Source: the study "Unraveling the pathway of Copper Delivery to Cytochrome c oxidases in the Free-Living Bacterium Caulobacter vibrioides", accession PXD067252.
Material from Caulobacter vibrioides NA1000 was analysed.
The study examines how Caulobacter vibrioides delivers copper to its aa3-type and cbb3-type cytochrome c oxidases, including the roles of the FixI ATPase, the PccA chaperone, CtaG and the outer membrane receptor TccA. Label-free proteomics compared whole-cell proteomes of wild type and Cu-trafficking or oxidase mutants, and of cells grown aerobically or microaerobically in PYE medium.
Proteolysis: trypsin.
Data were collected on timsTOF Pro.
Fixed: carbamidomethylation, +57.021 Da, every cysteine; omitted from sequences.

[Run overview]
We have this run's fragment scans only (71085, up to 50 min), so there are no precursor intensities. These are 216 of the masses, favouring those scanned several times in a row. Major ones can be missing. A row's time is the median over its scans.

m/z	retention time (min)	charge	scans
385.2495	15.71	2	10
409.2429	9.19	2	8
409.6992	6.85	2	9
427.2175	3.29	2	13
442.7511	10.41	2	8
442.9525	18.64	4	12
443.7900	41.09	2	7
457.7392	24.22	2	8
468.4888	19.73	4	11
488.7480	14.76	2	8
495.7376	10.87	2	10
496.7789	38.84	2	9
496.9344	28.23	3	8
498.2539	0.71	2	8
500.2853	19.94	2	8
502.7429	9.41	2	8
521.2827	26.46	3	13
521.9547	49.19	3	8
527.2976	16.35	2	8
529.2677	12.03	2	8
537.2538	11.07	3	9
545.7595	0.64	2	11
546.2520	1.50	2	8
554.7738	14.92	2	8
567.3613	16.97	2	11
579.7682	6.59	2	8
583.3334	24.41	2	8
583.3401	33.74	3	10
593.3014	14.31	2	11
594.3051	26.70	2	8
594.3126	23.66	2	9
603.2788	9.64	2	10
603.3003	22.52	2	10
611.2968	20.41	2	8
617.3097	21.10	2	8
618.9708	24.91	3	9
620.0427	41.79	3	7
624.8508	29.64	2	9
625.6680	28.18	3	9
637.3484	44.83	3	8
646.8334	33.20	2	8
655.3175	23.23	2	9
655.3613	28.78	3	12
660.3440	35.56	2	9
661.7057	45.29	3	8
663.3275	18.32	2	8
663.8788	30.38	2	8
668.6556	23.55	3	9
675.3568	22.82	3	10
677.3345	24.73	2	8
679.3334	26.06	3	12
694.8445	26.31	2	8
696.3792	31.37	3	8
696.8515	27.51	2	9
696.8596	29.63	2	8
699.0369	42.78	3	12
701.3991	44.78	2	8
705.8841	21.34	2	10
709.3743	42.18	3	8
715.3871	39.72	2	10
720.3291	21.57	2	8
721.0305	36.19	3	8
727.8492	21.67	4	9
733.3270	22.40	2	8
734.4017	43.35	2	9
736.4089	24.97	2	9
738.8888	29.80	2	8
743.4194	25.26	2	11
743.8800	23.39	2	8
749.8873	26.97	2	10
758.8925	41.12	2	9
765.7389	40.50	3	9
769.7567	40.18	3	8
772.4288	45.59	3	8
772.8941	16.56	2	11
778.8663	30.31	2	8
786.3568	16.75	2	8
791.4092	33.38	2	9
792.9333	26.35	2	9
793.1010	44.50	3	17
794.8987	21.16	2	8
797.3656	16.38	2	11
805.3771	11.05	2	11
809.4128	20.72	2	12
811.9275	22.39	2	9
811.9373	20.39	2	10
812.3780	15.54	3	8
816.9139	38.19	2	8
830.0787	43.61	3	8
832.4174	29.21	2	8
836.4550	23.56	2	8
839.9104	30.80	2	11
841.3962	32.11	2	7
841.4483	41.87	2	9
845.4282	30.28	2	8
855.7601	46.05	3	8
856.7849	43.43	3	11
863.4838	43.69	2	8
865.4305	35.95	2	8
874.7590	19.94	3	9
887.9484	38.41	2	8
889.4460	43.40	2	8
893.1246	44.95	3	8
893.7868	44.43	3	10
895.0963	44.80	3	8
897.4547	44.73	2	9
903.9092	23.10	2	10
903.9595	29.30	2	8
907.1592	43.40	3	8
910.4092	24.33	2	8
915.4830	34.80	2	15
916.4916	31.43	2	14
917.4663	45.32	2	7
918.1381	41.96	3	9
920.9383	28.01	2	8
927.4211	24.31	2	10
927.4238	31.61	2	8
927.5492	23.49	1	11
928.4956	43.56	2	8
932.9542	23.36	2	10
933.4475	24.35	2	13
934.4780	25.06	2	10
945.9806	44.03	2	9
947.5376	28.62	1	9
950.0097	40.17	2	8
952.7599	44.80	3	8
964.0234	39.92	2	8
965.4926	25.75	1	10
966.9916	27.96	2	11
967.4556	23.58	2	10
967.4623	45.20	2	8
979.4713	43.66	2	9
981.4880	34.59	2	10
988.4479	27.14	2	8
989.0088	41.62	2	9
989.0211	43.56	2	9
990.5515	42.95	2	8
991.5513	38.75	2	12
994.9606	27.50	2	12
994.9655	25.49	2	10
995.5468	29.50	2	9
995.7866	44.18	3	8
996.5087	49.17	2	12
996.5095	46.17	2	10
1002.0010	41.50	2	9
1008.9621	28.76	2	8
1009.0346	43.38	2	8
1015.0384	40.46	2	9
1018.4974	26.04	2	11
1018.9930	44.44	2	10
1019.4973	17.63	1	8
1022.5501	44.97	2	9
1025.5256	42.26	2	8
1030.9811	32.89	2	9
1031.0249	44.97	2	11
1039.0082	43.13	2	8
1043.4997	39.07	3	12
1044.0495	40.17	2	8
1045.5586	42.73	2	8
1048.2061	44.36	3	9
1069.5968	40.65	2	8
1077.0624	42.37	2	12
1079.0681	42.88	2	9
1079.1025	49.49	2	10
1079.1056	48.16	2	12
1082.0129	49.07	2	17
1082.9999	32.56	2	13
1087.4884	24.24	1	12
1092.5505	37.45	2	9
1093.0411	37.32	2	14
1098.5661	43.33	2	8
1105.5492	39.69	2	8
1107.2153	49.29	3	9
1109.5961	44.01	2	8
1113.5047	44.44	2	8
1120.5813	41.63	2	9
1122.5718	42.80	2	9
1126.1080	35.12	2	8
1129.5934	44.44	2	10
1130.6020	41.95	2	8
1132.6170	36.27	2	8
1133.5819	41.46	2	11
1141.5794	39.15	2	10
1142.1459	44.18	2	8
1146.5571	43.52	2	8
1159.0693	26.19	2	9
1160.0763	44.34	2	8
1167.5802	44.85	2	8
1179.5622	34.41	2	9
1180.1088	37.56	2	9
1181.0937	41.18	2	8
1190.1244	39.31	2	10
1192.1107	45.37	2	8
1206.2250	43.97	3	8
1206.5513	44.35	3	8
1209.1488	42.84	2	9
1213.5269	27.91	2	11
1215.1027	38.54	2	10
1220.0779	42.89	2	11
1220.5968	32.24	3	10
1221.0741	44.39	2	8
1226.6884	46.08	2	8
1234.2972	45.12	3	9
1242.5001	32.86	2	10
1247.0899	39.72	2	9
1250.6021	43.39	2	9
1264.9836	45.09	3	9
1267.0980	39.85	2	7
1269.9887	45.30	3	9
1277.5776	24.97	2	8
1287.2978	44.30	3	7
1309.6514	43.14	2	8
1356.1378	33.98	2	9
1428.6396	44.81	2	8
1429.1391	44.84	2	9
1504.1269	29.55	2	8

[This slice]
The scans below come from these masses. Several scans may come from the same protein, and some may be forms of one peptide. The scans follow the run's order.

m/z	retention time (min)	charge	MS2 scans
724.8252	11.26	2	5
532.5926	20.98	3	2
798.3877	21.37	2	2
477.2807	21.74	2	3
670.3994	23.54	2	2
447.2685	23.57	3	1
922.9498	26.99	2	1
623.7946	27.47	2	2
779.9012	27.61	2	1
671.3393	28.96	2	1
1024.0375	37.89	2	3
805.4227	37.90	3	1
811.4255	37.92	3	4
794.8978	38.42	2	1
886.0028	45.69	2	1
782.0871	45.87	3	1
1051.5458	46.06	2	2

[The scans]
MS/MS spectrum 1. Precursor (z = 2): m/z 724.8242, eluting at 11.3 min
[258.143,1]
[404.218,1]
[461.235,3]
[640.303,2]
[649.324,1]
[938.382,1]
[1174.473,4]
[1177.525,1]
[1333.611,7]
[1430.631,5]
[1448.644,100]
Assignments:
- 404.218: y3
- 461.235: y4
- 649.324: y6
- 938.382: y8
- 1177.525: y11
- 1333.611: y12
- 640.303: b6
- 1174.473: b11
- 258.143: y2-NH3
- 1448.644: prec
Candidate: DRPAAECSTGEQK
Posterior probability: 99%

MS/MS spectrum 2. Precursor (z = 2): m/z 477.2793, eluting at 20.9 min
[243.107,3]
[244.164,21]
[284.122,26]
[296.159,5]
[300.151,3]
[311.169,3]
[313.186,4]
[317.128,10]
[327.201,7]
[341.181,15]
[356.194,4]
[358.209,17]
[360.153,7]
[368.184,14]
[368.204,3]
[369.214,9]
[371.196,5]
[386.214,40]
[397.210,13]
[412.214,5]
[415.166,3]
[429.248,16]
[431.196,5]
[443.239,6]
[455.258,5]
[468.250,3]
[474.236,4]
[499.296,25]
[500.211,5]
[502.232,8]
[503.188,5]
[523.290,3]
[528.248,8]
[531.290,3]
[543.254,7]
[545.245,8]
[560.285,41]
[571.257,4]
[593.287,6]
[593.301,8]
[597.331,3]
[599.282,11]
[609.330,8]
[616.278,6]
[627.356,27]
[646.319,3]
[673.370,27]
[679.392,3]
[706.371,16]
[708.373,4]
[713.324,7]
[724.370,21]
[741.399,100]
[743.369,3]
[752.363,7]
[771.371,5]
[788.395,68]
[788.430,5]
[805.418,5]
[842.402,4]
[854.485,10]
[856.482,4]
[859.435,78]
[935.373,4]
Assignments:
- 386.214: y3
- 499.296: y4
- 627.356: y5
- 741.399: y6
- 854.485: y7
- 327.201: b3
- 455.258: b4
- 368.204: y3-H2O
- 724.370: y6-NH3
- 356.194: int. INQ
Candidate: VINQLPNR
Posterior probability: 99%

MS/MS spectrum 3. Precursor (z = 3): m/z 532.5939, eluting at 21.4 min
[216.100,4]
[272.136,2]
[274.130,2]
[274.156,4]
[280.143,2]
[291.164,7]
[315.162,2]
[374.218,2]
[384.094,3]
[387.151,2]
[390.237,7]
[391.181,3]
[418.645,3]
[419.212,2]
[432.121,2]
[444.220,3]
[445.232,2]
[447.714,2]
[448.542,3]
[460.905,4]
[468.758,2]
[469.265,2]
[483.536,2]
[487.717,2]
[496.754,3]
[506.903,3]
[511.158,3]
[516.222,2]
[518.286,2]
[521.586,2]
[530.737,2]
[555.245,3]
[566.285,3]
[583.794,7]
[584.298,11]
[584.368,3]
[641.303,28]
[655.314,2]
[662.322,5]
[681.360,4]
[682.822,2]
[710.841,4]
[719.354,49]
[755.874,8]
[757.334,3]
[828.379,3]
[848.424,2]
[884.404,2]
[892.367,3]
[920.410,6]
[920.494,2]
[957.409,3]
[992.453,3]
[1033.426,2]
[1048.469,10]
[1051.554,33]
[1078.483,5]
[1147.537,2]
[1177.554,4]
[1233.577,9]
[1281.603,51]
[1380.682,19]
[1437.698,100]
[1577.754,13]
Assignments:
- 291.164: y3
- 390.237: y4
- 518.286: y5
- 681.360: y6
- 468.758: y8^2+
- 1051.554: y9
- 583.794: y10^2+
- 1281.603: y11
- 641.303: y11^2+
- 1380.682: y12
- 1437.698: y13
- 719.354: y13^2+
- 216.100: b3
- 315.162: b4
- 1078.483: b10
- 710.841: y13-NH3^2+
- 530.737: b10-H2O^2+
- 272.136: int. DR
- 387.151: int. GVDD
- 584.298: y10^2+ 13C
Candidate: SAGVDDDRVYQVSGK
Posterior probability: 99%

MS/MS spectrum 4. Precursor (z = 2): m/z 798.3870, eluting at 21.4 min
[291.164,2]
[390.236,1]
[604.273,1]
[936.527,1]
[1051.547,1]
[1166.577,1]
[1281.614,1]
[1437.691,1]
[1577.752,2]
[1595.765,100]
The same neutral mass as scan 3, at another charge and at about the same time. Shared peaks include that scan's y3, y4, y9, y11 and y13.
Assignments:
- 291.164: y3
- 390.236: y4
- 936.527: y8
- 1051.547: y9
- 1166.577: y10
- 1281.614: y11
- 1437.691: y13
- 1595.765: prec
Candidate: SAGVDDDRVYQVSGK
Posterior probability: 90%

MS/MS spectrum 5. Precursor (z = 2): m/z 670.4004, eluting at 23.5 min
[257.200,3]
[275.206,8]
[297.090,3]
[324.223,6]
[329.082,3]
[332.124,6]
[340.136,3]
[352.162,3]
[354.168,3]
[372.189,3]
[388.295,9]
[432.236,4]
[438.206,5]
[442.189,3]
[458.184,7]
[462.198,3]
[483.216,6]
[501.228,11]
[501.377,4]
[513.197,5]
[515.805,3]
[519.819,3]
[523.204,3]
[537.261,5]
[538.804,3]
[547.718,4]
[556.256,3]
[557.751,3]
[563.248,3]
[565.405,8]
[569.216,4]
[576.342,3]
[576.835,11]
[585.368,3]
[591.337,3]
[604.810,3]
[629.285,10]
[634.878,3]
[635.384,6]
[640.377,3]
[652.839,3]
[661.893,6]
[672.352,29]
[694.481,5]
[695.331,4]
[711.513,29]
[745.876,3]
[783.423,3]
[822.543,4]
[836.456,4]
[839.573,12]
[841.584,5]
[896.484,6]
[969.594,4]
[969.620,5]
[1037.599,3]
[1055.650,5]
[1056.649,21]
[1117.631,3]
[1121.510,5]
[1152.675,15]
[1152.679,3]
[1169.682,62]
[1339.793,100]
Assignments:
- 275.206: y2
- 388.295: y3
- 501.377: y4
- 711.513: y6
- 839.573: y7
- 1055.650: y9
- 1169.682: y10
- 634.878: y11^2+
- 372.189: b4
- 501.228: b5
- 629.285: b6
- 694.481: y6-NH3
- 822.543: y7-NH3
- 519.819: y9-NH3^2+
- 1152.675: y10-NH3
- 576.342: y10-H2O^2+
- 576.835: y10-NH3^2+
- 483.216: b5-H2O
- 661.893: prec-NH3^2+
- 1339.793: prec
- 565.405: int. PIIIK
Candidate: AVNSEQPIIIKK
Posterior probability: 99%

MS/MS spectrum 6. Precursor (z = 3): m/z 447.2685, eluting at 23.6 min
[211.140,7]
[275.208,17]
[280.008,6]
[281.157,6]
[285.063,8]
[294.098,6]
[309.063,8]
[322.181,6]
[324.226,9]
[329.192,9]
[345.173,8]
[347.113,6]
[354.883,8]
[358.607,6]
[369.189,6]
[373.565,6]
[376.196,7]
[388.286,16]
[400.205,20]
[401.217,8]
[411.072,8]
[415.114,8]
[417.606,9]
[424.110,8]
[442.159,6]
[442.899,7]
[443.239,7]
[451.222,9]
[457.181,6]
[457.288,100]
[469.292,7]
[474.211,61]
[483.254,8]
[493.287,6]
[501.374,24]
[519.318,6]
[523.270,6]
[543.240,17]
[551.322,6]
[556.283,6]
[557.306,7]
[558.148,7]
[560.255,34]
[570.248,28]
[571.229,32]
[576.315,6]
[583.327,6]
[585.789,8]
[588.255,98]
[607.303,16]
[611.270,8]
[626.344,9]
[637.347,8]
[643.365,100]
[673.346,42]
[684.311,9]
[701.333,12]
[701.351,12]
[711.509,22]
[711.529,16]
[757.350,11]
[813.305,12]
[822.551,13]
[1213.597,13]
The same neutral mass as scan 5, at another charge and at about the same time. The peaks in common include that scan's y2, y3, y4 and y6.
Assignments:
- 275.208: y2
- 388.286: y3
- 501.374: y4
- 711.509: y6
- 822.551: y7-NH3
- 519.318: y9-H2O^2+
- 611.270: b6-H2O
Candidate: AVNSEQPIIIKK
Posterior probability: 90%

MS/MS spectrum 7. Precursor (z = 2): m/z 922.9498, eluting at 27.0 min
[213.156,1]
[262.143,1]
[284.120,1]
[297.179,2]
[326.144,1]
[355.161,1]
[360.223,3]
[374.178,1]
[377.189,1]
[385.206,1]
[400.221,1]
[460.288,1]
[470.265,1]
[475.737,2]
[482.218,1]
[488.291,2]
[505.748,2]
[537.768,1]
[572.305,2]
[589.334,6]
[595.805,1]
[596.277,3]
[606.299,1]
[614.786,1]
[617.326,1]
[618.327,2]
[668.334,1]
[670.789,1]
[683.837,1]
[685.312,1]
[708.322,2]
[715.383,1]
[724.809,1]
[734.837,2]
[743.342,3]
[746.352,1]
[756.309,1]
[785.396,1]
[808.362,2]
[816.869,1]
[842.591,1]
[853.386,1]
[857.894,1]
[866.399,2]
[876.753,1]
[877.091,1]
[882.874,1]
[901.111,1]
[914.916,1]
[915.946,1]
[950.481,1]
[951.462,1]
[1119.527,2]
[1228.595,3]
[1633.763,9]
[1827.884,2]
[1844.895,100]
Assignments:
- 262.143: y2
- 482.218: y4
- 596.277: y5
- 1228.595: y12
- 614.786: y12^2+
- 743.342: y15^2+
- 816.869: y16^2+
- 866.399: y17^2+
- 213.156: b2
- 360.223: b3
- 488.291: b5
- 617.326: b6
- 670.789: y13-NH3^2+
- 734.837: y15-NH3^2+
- 808.362: y16-NH3^2+
- 857.894: y17-NH3^2+
- 470.265: b5-H2O
- 460.288: a5
- 589.334: a6
Candidate: LVFAGEPAHAANANGYDK
Posterior probability: 90%

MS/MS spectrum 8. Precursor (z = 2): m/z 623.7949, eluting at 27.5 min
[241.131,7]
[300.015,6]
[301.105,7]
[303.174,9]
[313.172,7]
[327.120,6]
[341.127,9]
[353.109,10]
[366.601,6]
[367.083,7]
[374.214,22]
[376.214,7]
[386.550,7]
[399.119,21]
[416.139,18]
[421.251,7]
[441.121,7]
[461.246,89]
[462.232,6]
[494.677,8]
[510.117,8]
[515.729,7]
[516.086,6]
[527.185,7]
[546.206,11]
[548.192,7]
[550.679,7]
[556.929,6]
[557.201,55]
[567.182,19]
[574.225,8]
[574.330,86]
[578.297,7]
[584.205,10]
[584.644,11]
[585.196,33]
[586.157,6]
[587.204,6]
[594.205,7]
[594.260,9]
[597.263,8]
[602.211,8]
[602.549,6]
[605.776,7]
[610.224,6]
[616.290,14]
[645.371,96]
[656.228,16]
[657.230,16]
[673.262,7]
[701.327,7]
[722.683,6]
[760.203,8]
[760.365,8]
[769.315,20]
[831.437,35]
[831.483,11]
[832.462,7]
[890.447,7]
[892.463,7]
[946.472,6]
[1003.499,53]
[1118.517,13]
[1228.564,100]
Assignments:
- 303.174: y2
- 374.214: y3
- 461.246: y4
- 574.330: y5
- 645.371: y6
- 831.437: y7
- 946.472: y8
- 1003.499: y9
- 1118.517: y10
- 416.139: b4
- 602.211: b5
- 673.262: b6
- 399.119: b4-NH3
- 584.205: b5-H2O
- 585.196: b5-NH3
- 656.228: b6-NH3
- 769.315: b7-NH3
- 574.225: a5
Candidate: QDGDWALSAQR
Posterior probability: 99%

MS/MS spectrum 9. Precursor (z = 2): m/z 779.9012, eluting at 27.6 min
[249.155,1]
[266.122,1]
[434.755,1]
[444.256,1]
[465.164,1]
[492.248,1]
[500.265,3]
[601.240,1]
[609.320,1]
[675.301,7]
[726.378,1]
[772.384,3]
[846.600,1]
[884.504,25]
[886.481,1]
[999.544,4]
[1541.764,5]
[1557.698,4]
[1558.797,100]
Assignments:
- 884.504: y8
- 999.544: y9
- 500.265: y9^2+
- 675.301: b6
- 1558.797: prec
- 465.164: int. YADD
Candidate: PLYADDPTLAGNRR
Posterior probability: 60%
Close rivals: something unlisted - 40%

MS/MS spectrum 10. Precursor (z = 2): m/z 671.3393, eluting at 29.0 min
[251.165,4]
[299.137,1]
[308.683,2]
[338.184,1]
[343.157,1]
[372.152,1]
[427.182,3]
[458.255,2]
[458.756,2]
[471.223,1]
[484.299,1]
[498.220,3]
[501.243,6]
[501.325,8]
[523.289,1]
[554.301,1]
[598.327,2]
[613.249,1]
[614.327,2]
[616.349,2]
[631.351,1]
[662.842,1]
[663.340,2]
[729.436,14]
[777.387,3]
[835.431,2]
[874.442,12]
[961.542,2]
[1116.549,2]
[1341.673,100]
Assignments: -
Candidate: unidentified

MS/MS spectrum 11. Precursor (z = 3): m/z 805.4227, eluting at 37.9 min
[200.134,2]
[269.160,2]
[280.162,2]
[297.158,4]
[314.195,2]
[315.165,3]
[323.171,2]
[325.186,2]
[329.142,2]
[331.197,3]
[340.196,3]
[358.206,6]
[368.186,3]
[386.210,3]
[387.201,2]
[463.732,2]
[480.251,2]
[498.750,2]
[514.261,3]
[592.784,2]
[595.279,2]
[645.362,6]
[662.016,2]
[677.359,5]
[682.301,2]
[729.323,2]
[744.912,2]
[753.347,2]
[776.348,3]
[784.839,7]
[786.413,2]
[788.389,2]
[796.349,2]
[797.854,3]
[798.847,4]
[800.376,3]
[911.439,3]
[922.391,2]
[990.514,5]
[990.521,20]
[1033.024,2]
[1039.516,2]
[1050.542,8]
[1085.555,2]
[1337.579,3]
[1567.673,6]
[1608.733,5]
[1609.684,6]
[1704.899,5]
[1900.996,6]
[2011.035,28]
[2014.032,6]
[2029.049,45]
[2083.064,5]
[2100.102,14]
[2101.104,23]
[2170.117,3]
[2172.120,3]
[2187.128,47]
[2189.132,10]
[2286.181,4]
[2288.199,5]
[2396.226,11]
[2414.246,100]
Assignments:
- 331.197: y3
- 645.362: y6
- 990.521: y9
- 744.912: y14^2+
- 1704.899: y16
- 1900.996: y18
- 2029.049: y19
- 2100.102: y20
- 1050.542: y20^2+
- 2187.128: y21
- 2286.181: y22
- 315.165: b4
- 386.210: b5
- 514.261: b6
- 2011.035: y19-H2O
- 2083.064: y20-NH3
- 2170.117: y21-NH3
- 1085.555: y21-NH3^2+
- 297.158: b4-H2O
- 368.186: b5-H2O
- 358.206: a5
- 2414.246: prec
- 325.186: int. QT[-18.0106]L
- 2101.104: y20 13C
Candidate: AGVSAQT[-18.0106]LSEADALKPTFNSLSPK
Posterior probability: 30%
Close rivals: AGVSAQTLS[-18.0106]EADALKPTFNSLSPK - 5%; something unlisted - 65%

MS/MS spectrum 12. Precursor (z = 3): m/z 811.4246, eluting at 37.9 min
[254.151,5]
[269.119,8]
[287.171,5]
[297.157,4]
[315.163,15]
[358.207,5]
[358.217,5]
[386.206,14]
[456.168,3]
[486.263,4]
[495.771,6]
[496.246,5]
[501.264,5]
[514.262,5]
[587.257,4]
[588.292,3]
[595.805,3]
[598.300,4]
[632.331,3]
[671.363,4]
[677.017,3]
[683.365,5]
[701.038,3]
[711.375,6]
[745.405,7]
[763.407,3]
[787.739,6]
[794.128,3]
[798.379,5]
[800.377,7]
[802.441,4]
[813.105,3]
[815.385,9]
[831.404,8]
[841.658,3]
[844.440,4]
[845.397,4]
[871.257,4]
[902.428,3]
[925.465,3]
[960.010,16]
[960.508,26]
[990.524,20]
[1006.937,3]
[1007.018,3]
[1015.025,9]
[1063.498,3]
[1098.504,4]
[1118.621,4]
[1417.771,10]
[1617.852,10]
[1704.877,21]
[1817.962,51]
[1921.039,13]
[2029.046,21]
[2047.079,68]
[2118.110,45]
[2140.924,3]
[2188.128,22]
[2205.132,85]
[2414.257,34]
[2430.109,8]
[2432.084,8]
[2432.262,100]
Assignments:
- 990.524: y9
- 495.771: y9^2+
- 1118.621: y10
- 1417.771: y13
- 1617.852: y15
- 1704.877: y16
- 1817.962: y17
- 960.010: y18^2+
- 2047.079: y19
- 2118.110: y20
- 2205.132: y21
- 315.163: b4
- 386.206: b5
- 514.262: b6
- 844.440: y16-NH3^2+
- 2029.046: y19-H2O
- 1015.025: y19-H2O^2+
- 2188.128: y21-NH3
- 297.157: b4-H2O
- 496.246: b6-H2O
- 711.375: b8-NH3
- 287.171: a4
- 358.207: a5
- 486.263: a6
- 2432.262: prec
- 960.508: y18^2+ 13C
Candidate: AGVSAQTLSEADALKPTFNSLSPK
Posterior probability: 90%

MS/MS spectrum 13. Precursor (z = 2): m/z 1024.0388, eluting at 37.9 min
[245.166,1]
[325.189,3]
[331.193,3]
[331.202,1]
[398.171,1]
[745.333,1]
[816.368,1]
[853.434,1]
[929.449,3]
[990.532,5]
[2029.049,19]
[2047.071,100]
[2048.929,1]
Assignments:
- 331.202: y3
- 990.532: y9
- 745.333: b7
- 816.368: b8
- 929.449: b9
- 325.189: b3-H2O
- 2047.071: prec
Candidate: QTLSEADALKPTFNSLSPK
Posterior probability: 90%

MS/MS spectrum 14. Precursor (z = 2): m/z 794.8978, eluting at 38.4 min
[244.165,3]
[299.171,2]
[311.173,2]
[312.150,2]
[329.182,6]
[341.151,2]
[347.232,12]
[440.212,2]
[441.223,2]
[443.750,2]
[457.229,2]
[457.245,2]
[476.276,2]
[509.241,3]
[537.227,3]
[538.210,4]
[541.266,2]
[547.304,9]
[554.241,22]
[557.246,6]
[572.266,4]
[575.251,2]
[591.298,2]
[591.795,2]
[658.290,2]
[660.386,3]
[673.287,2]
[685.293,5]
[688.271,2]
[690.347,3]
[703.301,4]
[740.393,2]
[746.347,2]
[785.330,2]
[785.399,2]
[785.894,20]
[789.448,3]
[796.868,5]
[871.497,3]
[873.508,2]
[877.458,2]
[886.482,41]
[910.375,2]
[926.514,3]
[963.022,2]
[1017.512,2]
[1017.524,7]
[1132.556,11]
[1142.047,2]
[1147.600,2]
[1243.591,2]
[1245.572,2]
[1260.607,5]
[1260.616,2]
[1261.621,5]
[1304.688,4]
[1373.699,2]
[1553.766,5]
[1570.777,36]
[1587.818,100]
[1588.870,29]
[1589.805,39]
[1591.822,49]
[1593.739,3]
Assignments:
- 347.232: y3
- 476.276: y4
- 547.304: y5
- 660.386: y6
- 789.448: y7
- 886.482: y8
- 443.750: y8^2+
- 1017.524: y9
- 1132.556: y10
- 1260.616: y11
- 1373.699: y12
- 329.182: b3
- 457.245: b4
- 572.266: b5
- 703.301: b6
- 1243.591: y11-NH3
- 311.173: b3-H2O
- 312.150: b3-NH3
- 440.212: b4-NH3
- 685.293: b6-H2O
- 785.894: prec-H2O^2+
Candidate: QSLQDMPELAELSK
Posterior probability: 99%

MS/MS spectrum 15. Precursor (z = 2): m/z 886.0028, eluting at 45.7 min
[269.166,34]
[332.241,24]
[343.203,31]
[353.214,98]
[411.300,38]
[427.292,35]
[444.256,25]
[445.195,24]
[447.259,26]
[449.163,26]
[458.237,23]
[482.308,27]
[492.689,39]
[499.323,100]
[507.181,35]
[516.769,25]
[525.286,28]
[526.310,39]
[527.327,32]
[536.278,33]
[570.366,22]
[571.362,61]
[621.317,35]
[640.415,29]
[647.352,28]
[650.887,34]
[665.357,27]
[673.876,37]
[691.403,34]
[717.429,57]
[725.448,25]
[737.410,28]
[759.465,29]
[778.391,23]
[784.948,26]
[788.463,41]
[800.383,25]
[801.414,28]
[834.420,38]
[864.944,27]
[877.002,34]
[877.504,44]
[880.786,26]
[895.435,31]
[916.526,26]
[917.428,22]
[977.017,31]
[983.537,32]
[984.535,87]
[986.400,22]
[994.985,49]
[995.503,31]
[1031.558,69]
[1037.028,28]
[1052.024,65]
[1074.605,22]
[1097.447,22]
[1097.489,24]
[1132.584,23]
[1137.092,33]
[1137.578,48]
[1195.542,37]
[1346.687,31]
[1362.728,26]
Assignments:
- 499.323: y5
- 570.366: y6
- 717.429: y7
- 788.463: y8
- 916.526: y9
- 1031.558: y10
- 1132.584: y11
- 737.410: y14^2+
- 411.300: b4
- 983.537: b9
- 784.948: y15-H2O^2+
- 877.002: prec-H2O^2+
- 877.504: prec-NH3^2+
- 445.195: int. DLTD
Candidate: LAIIDLTDQAFAPAIAK
Posterior probability: 99%

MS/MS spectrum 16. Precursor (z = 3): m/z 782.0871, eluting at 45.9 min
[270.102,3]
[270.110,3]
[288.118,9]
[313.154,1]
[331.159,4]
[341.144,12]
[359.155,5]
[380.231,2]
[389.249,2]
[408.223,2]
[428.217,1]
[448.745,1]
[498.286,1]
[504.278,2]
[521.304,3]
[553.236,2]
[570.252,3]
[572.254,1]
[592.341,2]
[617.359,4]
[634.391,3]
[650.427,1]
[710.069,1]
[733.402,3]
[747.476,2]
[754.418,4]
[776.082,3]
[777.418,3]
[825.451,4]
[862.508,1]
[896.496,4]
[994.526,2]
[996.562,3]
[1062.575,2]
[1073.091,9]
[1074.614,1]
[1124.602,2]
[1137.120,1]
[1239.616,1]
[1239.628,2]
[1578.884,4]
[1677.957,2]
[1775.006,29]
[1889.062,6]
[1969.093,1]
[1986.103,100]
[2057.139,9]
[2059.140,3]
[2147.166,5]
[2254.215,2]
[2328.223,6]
Assignments:
- 389.249: y3
- 504.278: y4
- 617.359: y5
- 754.418: y6
- 825.451: y7
- 896.496: y8
- 448.745: y8^2+
- 498.286: y9^2+
- 1124.602: y10
- 1239.628: y11
- 733.402: y13^2+
- 1578.884: y14
- 1677.957: y15
- 1775.006: y16
- 1889.062: y17
- 1986.103: y18
- 2057.139: y19
- 1137.120: y21^2+
- 288.118: b3
- 359.155: b4
- 570.252: b6
- 1969.093: y18-NH3
- 270.110: b3-H2O
- 341.144: b4-H2O
- 331.159: a4
- 776.082: prec-H2O^3+
- 408.223: int. PNPV
- 521.304: int. PNPVI
- 634.391: int. PNPVIL
Candidate: AESAPNPVILLDEVAAHLDLTR
Posterior probability: 99%

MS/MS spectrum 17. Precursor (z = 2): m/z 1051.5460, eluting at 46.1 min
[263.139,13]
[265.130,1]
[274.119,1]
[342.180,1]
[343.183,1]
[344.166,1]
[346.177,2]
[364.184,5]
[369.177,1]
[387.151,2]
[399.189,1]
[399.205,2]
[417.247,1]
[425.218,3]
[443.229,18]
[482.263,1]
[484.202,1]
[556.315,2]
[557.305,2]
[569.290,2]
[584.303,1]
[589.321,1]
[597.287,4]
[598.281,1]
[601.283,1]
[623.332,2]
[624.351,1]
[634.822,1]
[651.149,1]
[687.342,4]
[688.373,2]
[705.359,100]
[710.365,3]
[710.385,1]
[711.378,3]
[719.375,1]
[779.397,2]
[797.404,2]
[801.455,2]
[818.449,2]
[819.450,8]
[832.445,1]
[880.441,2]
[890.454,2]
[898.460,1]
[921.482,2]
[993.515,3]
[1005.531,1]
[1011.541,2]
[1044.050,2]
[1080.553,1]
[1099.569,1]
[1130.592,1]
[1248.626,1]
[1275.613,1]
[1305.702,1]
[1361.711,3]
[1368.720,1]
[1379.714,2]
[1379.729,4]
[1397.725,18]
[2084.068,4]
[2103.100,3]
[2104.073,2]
Assignments:
- 263.139: y2
- 364.184: y3
- 705.359: y6
- 818.449: y7
- 1305.702: y11
- 387.151: b4
- 484.202: b5
- 597.287: b6
- 710.365: b7
- 797.404: b8
- 898.460: b9
- 1011.541: b10
- 1397.725: b13
- 346.177: y3-H2O
- 687.342: y6-H2O
- 779.397: b8-H2O
- 880.441: b9-H2O
- 993.515: b10-H2O
- 1080.553: b11-H2O
- 1379.714: b13-H2O
- 569.290: a6
- 274.119: int. SW
- 342.180: int. PPF
- 443.229: int. PPFT
Candidate: SPDSPILSTLSWIPPFTPF
Posterior probability: 99%

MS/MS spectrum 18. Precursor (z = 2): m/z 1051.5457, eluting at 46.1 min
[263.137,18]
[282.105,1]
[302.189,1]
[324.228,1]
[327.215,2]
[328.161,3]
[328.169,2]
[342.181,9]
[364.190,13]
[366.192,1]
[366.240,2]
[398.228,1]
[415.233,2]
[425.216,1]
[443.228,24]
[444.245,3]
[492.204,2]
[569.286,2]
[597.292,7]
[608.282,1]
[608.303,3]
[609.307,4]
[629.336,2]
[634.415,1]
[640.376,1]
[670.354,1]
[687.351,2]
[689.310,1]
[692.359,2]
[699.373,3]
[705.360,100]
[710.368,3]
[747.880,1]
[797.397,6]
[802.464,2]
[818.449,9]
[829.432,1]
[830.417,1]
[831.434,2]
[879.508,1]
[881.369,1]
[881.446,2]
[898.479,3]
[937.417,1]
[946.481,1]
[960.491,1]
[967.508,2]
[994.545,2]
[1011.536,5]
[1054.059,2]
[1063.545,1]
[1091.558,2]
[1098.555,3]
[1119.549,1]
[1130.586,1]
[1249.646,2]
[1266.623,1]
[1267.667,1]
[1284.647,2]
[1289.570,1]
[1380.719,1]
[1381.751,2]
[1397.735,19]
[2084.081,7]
Same precursor as scan 17 and at about the same time. Recurring here: scan 17's b7, b8, b10, b13, y2, y3, y6 and y7.
Assignments:
- 263.137: y2
- 364.190: y3
- 608.303: y5
- 705.360: y6
- 818.449: y7
- 1091.558: y9
- 597.292: b6
- 710.368: b7
- 797.397: b8
- 1011.536: b10
- 1098.555: b11
- 1284.647: b12
- 1397.735: b13
- 687.351: y6-H2O
- 282.105: b3-H2O
- 692.359: b7-H2O
- 1266.623: b12-H2O
- 324.228: int. PIL
- 342.181: int. PPF
- 443.228: int. PPFT
Candidate: SPDSPILSTLSWIPPFTPF
Posterior probability: 99%

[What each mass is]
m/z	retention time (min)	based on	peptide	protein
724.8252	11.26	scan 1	DRPAAECSTGEQK	recF
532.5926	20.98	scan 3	SAGVDDDRVYQVSGK	Chemotaxis motB protein (A0A0H3C8L1)
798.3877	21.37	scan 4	SAGVDDDRVYQVSGK	Chemotaxis motB protein (A0A0H3C8L1)
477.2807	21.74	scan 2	VINQLPNR	Chemotaxis motB protein (A0A0H3C8L1)
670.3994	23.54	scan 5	AVNSEQPIIIKK	Chemotaxis motB protein (A0A0H3C8L1)
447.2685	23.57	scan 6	AVNSEQPIIIKK	Chemotaxis motB protein (A0A0H3C8L1)
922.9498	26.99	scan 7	LVFAGEPAHAANANGYDK	recF
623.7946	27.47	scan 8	QDGDWALSAQR	Chemotaxis motB protein (A0A0H3C8L1)
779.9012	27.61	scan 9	PLYADDPTLAGNRR (uncertain)	Chemotaxis motB protein (A0A0H3C8L1), if the peptide is right
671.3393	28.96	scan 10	unassigned	-
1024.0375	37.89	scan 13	QTLSEADALKPTFNSLSPK	Sodium export permease protein (A0A0H3CBI4)
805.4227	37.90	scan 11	AGVSAQT[-18.0106]LSEADALKPTFNSLSPK (only a guess)	Sodium export permease protein (A0A0H3CBI4), if the peptide is right
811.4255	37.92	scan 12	AGVSAQTLSEADALKPTFNSLSPK	Sodium export permease protein (A0A0H3CBI4)
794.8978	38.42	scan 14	QSLQDMPELAELSK	Chemotaxis motB protein (A0A0H3C8L1)
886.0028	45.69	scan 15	LAIIDLTDQAFAPAIAK	Sodium export permease protein (A0A0H3CBI4)
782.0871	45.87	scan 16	AESAPNPVILLDEVAAHLDLTR	recF
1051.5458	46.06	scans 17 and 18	SPDSPILSTLSWIPPFTPF	Sodium export permease protein (A0A0H3CBI4)

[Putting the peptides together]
- Scans 1, 7 and 16: 3 peptides of DNA replication and repair protein RecF (recF, B8GXP9). These scans cover residues 149-166, 289-301 and 318-339 of its 387 residues.
- Scans 2, 3, 4, 5, 6, 8 and 14: 5 peptides of Chemotaxis motB protein (CCNA_01644, A0A0H3C8L1). These scans cover residues 2-13, 149-162, 207-214, 230-240 and 250-264 of its 298 residues. Scan 9 may belong here too.
- Scans 12, 13, 15, 17 and 18: 4 peptides of Sodium export permease protein (CCNA_03407, A0A0H3CBI4). These scans cover residues 51-67, 209-232 and 396-414 of its 476 residues. Scan 11 may belong here too.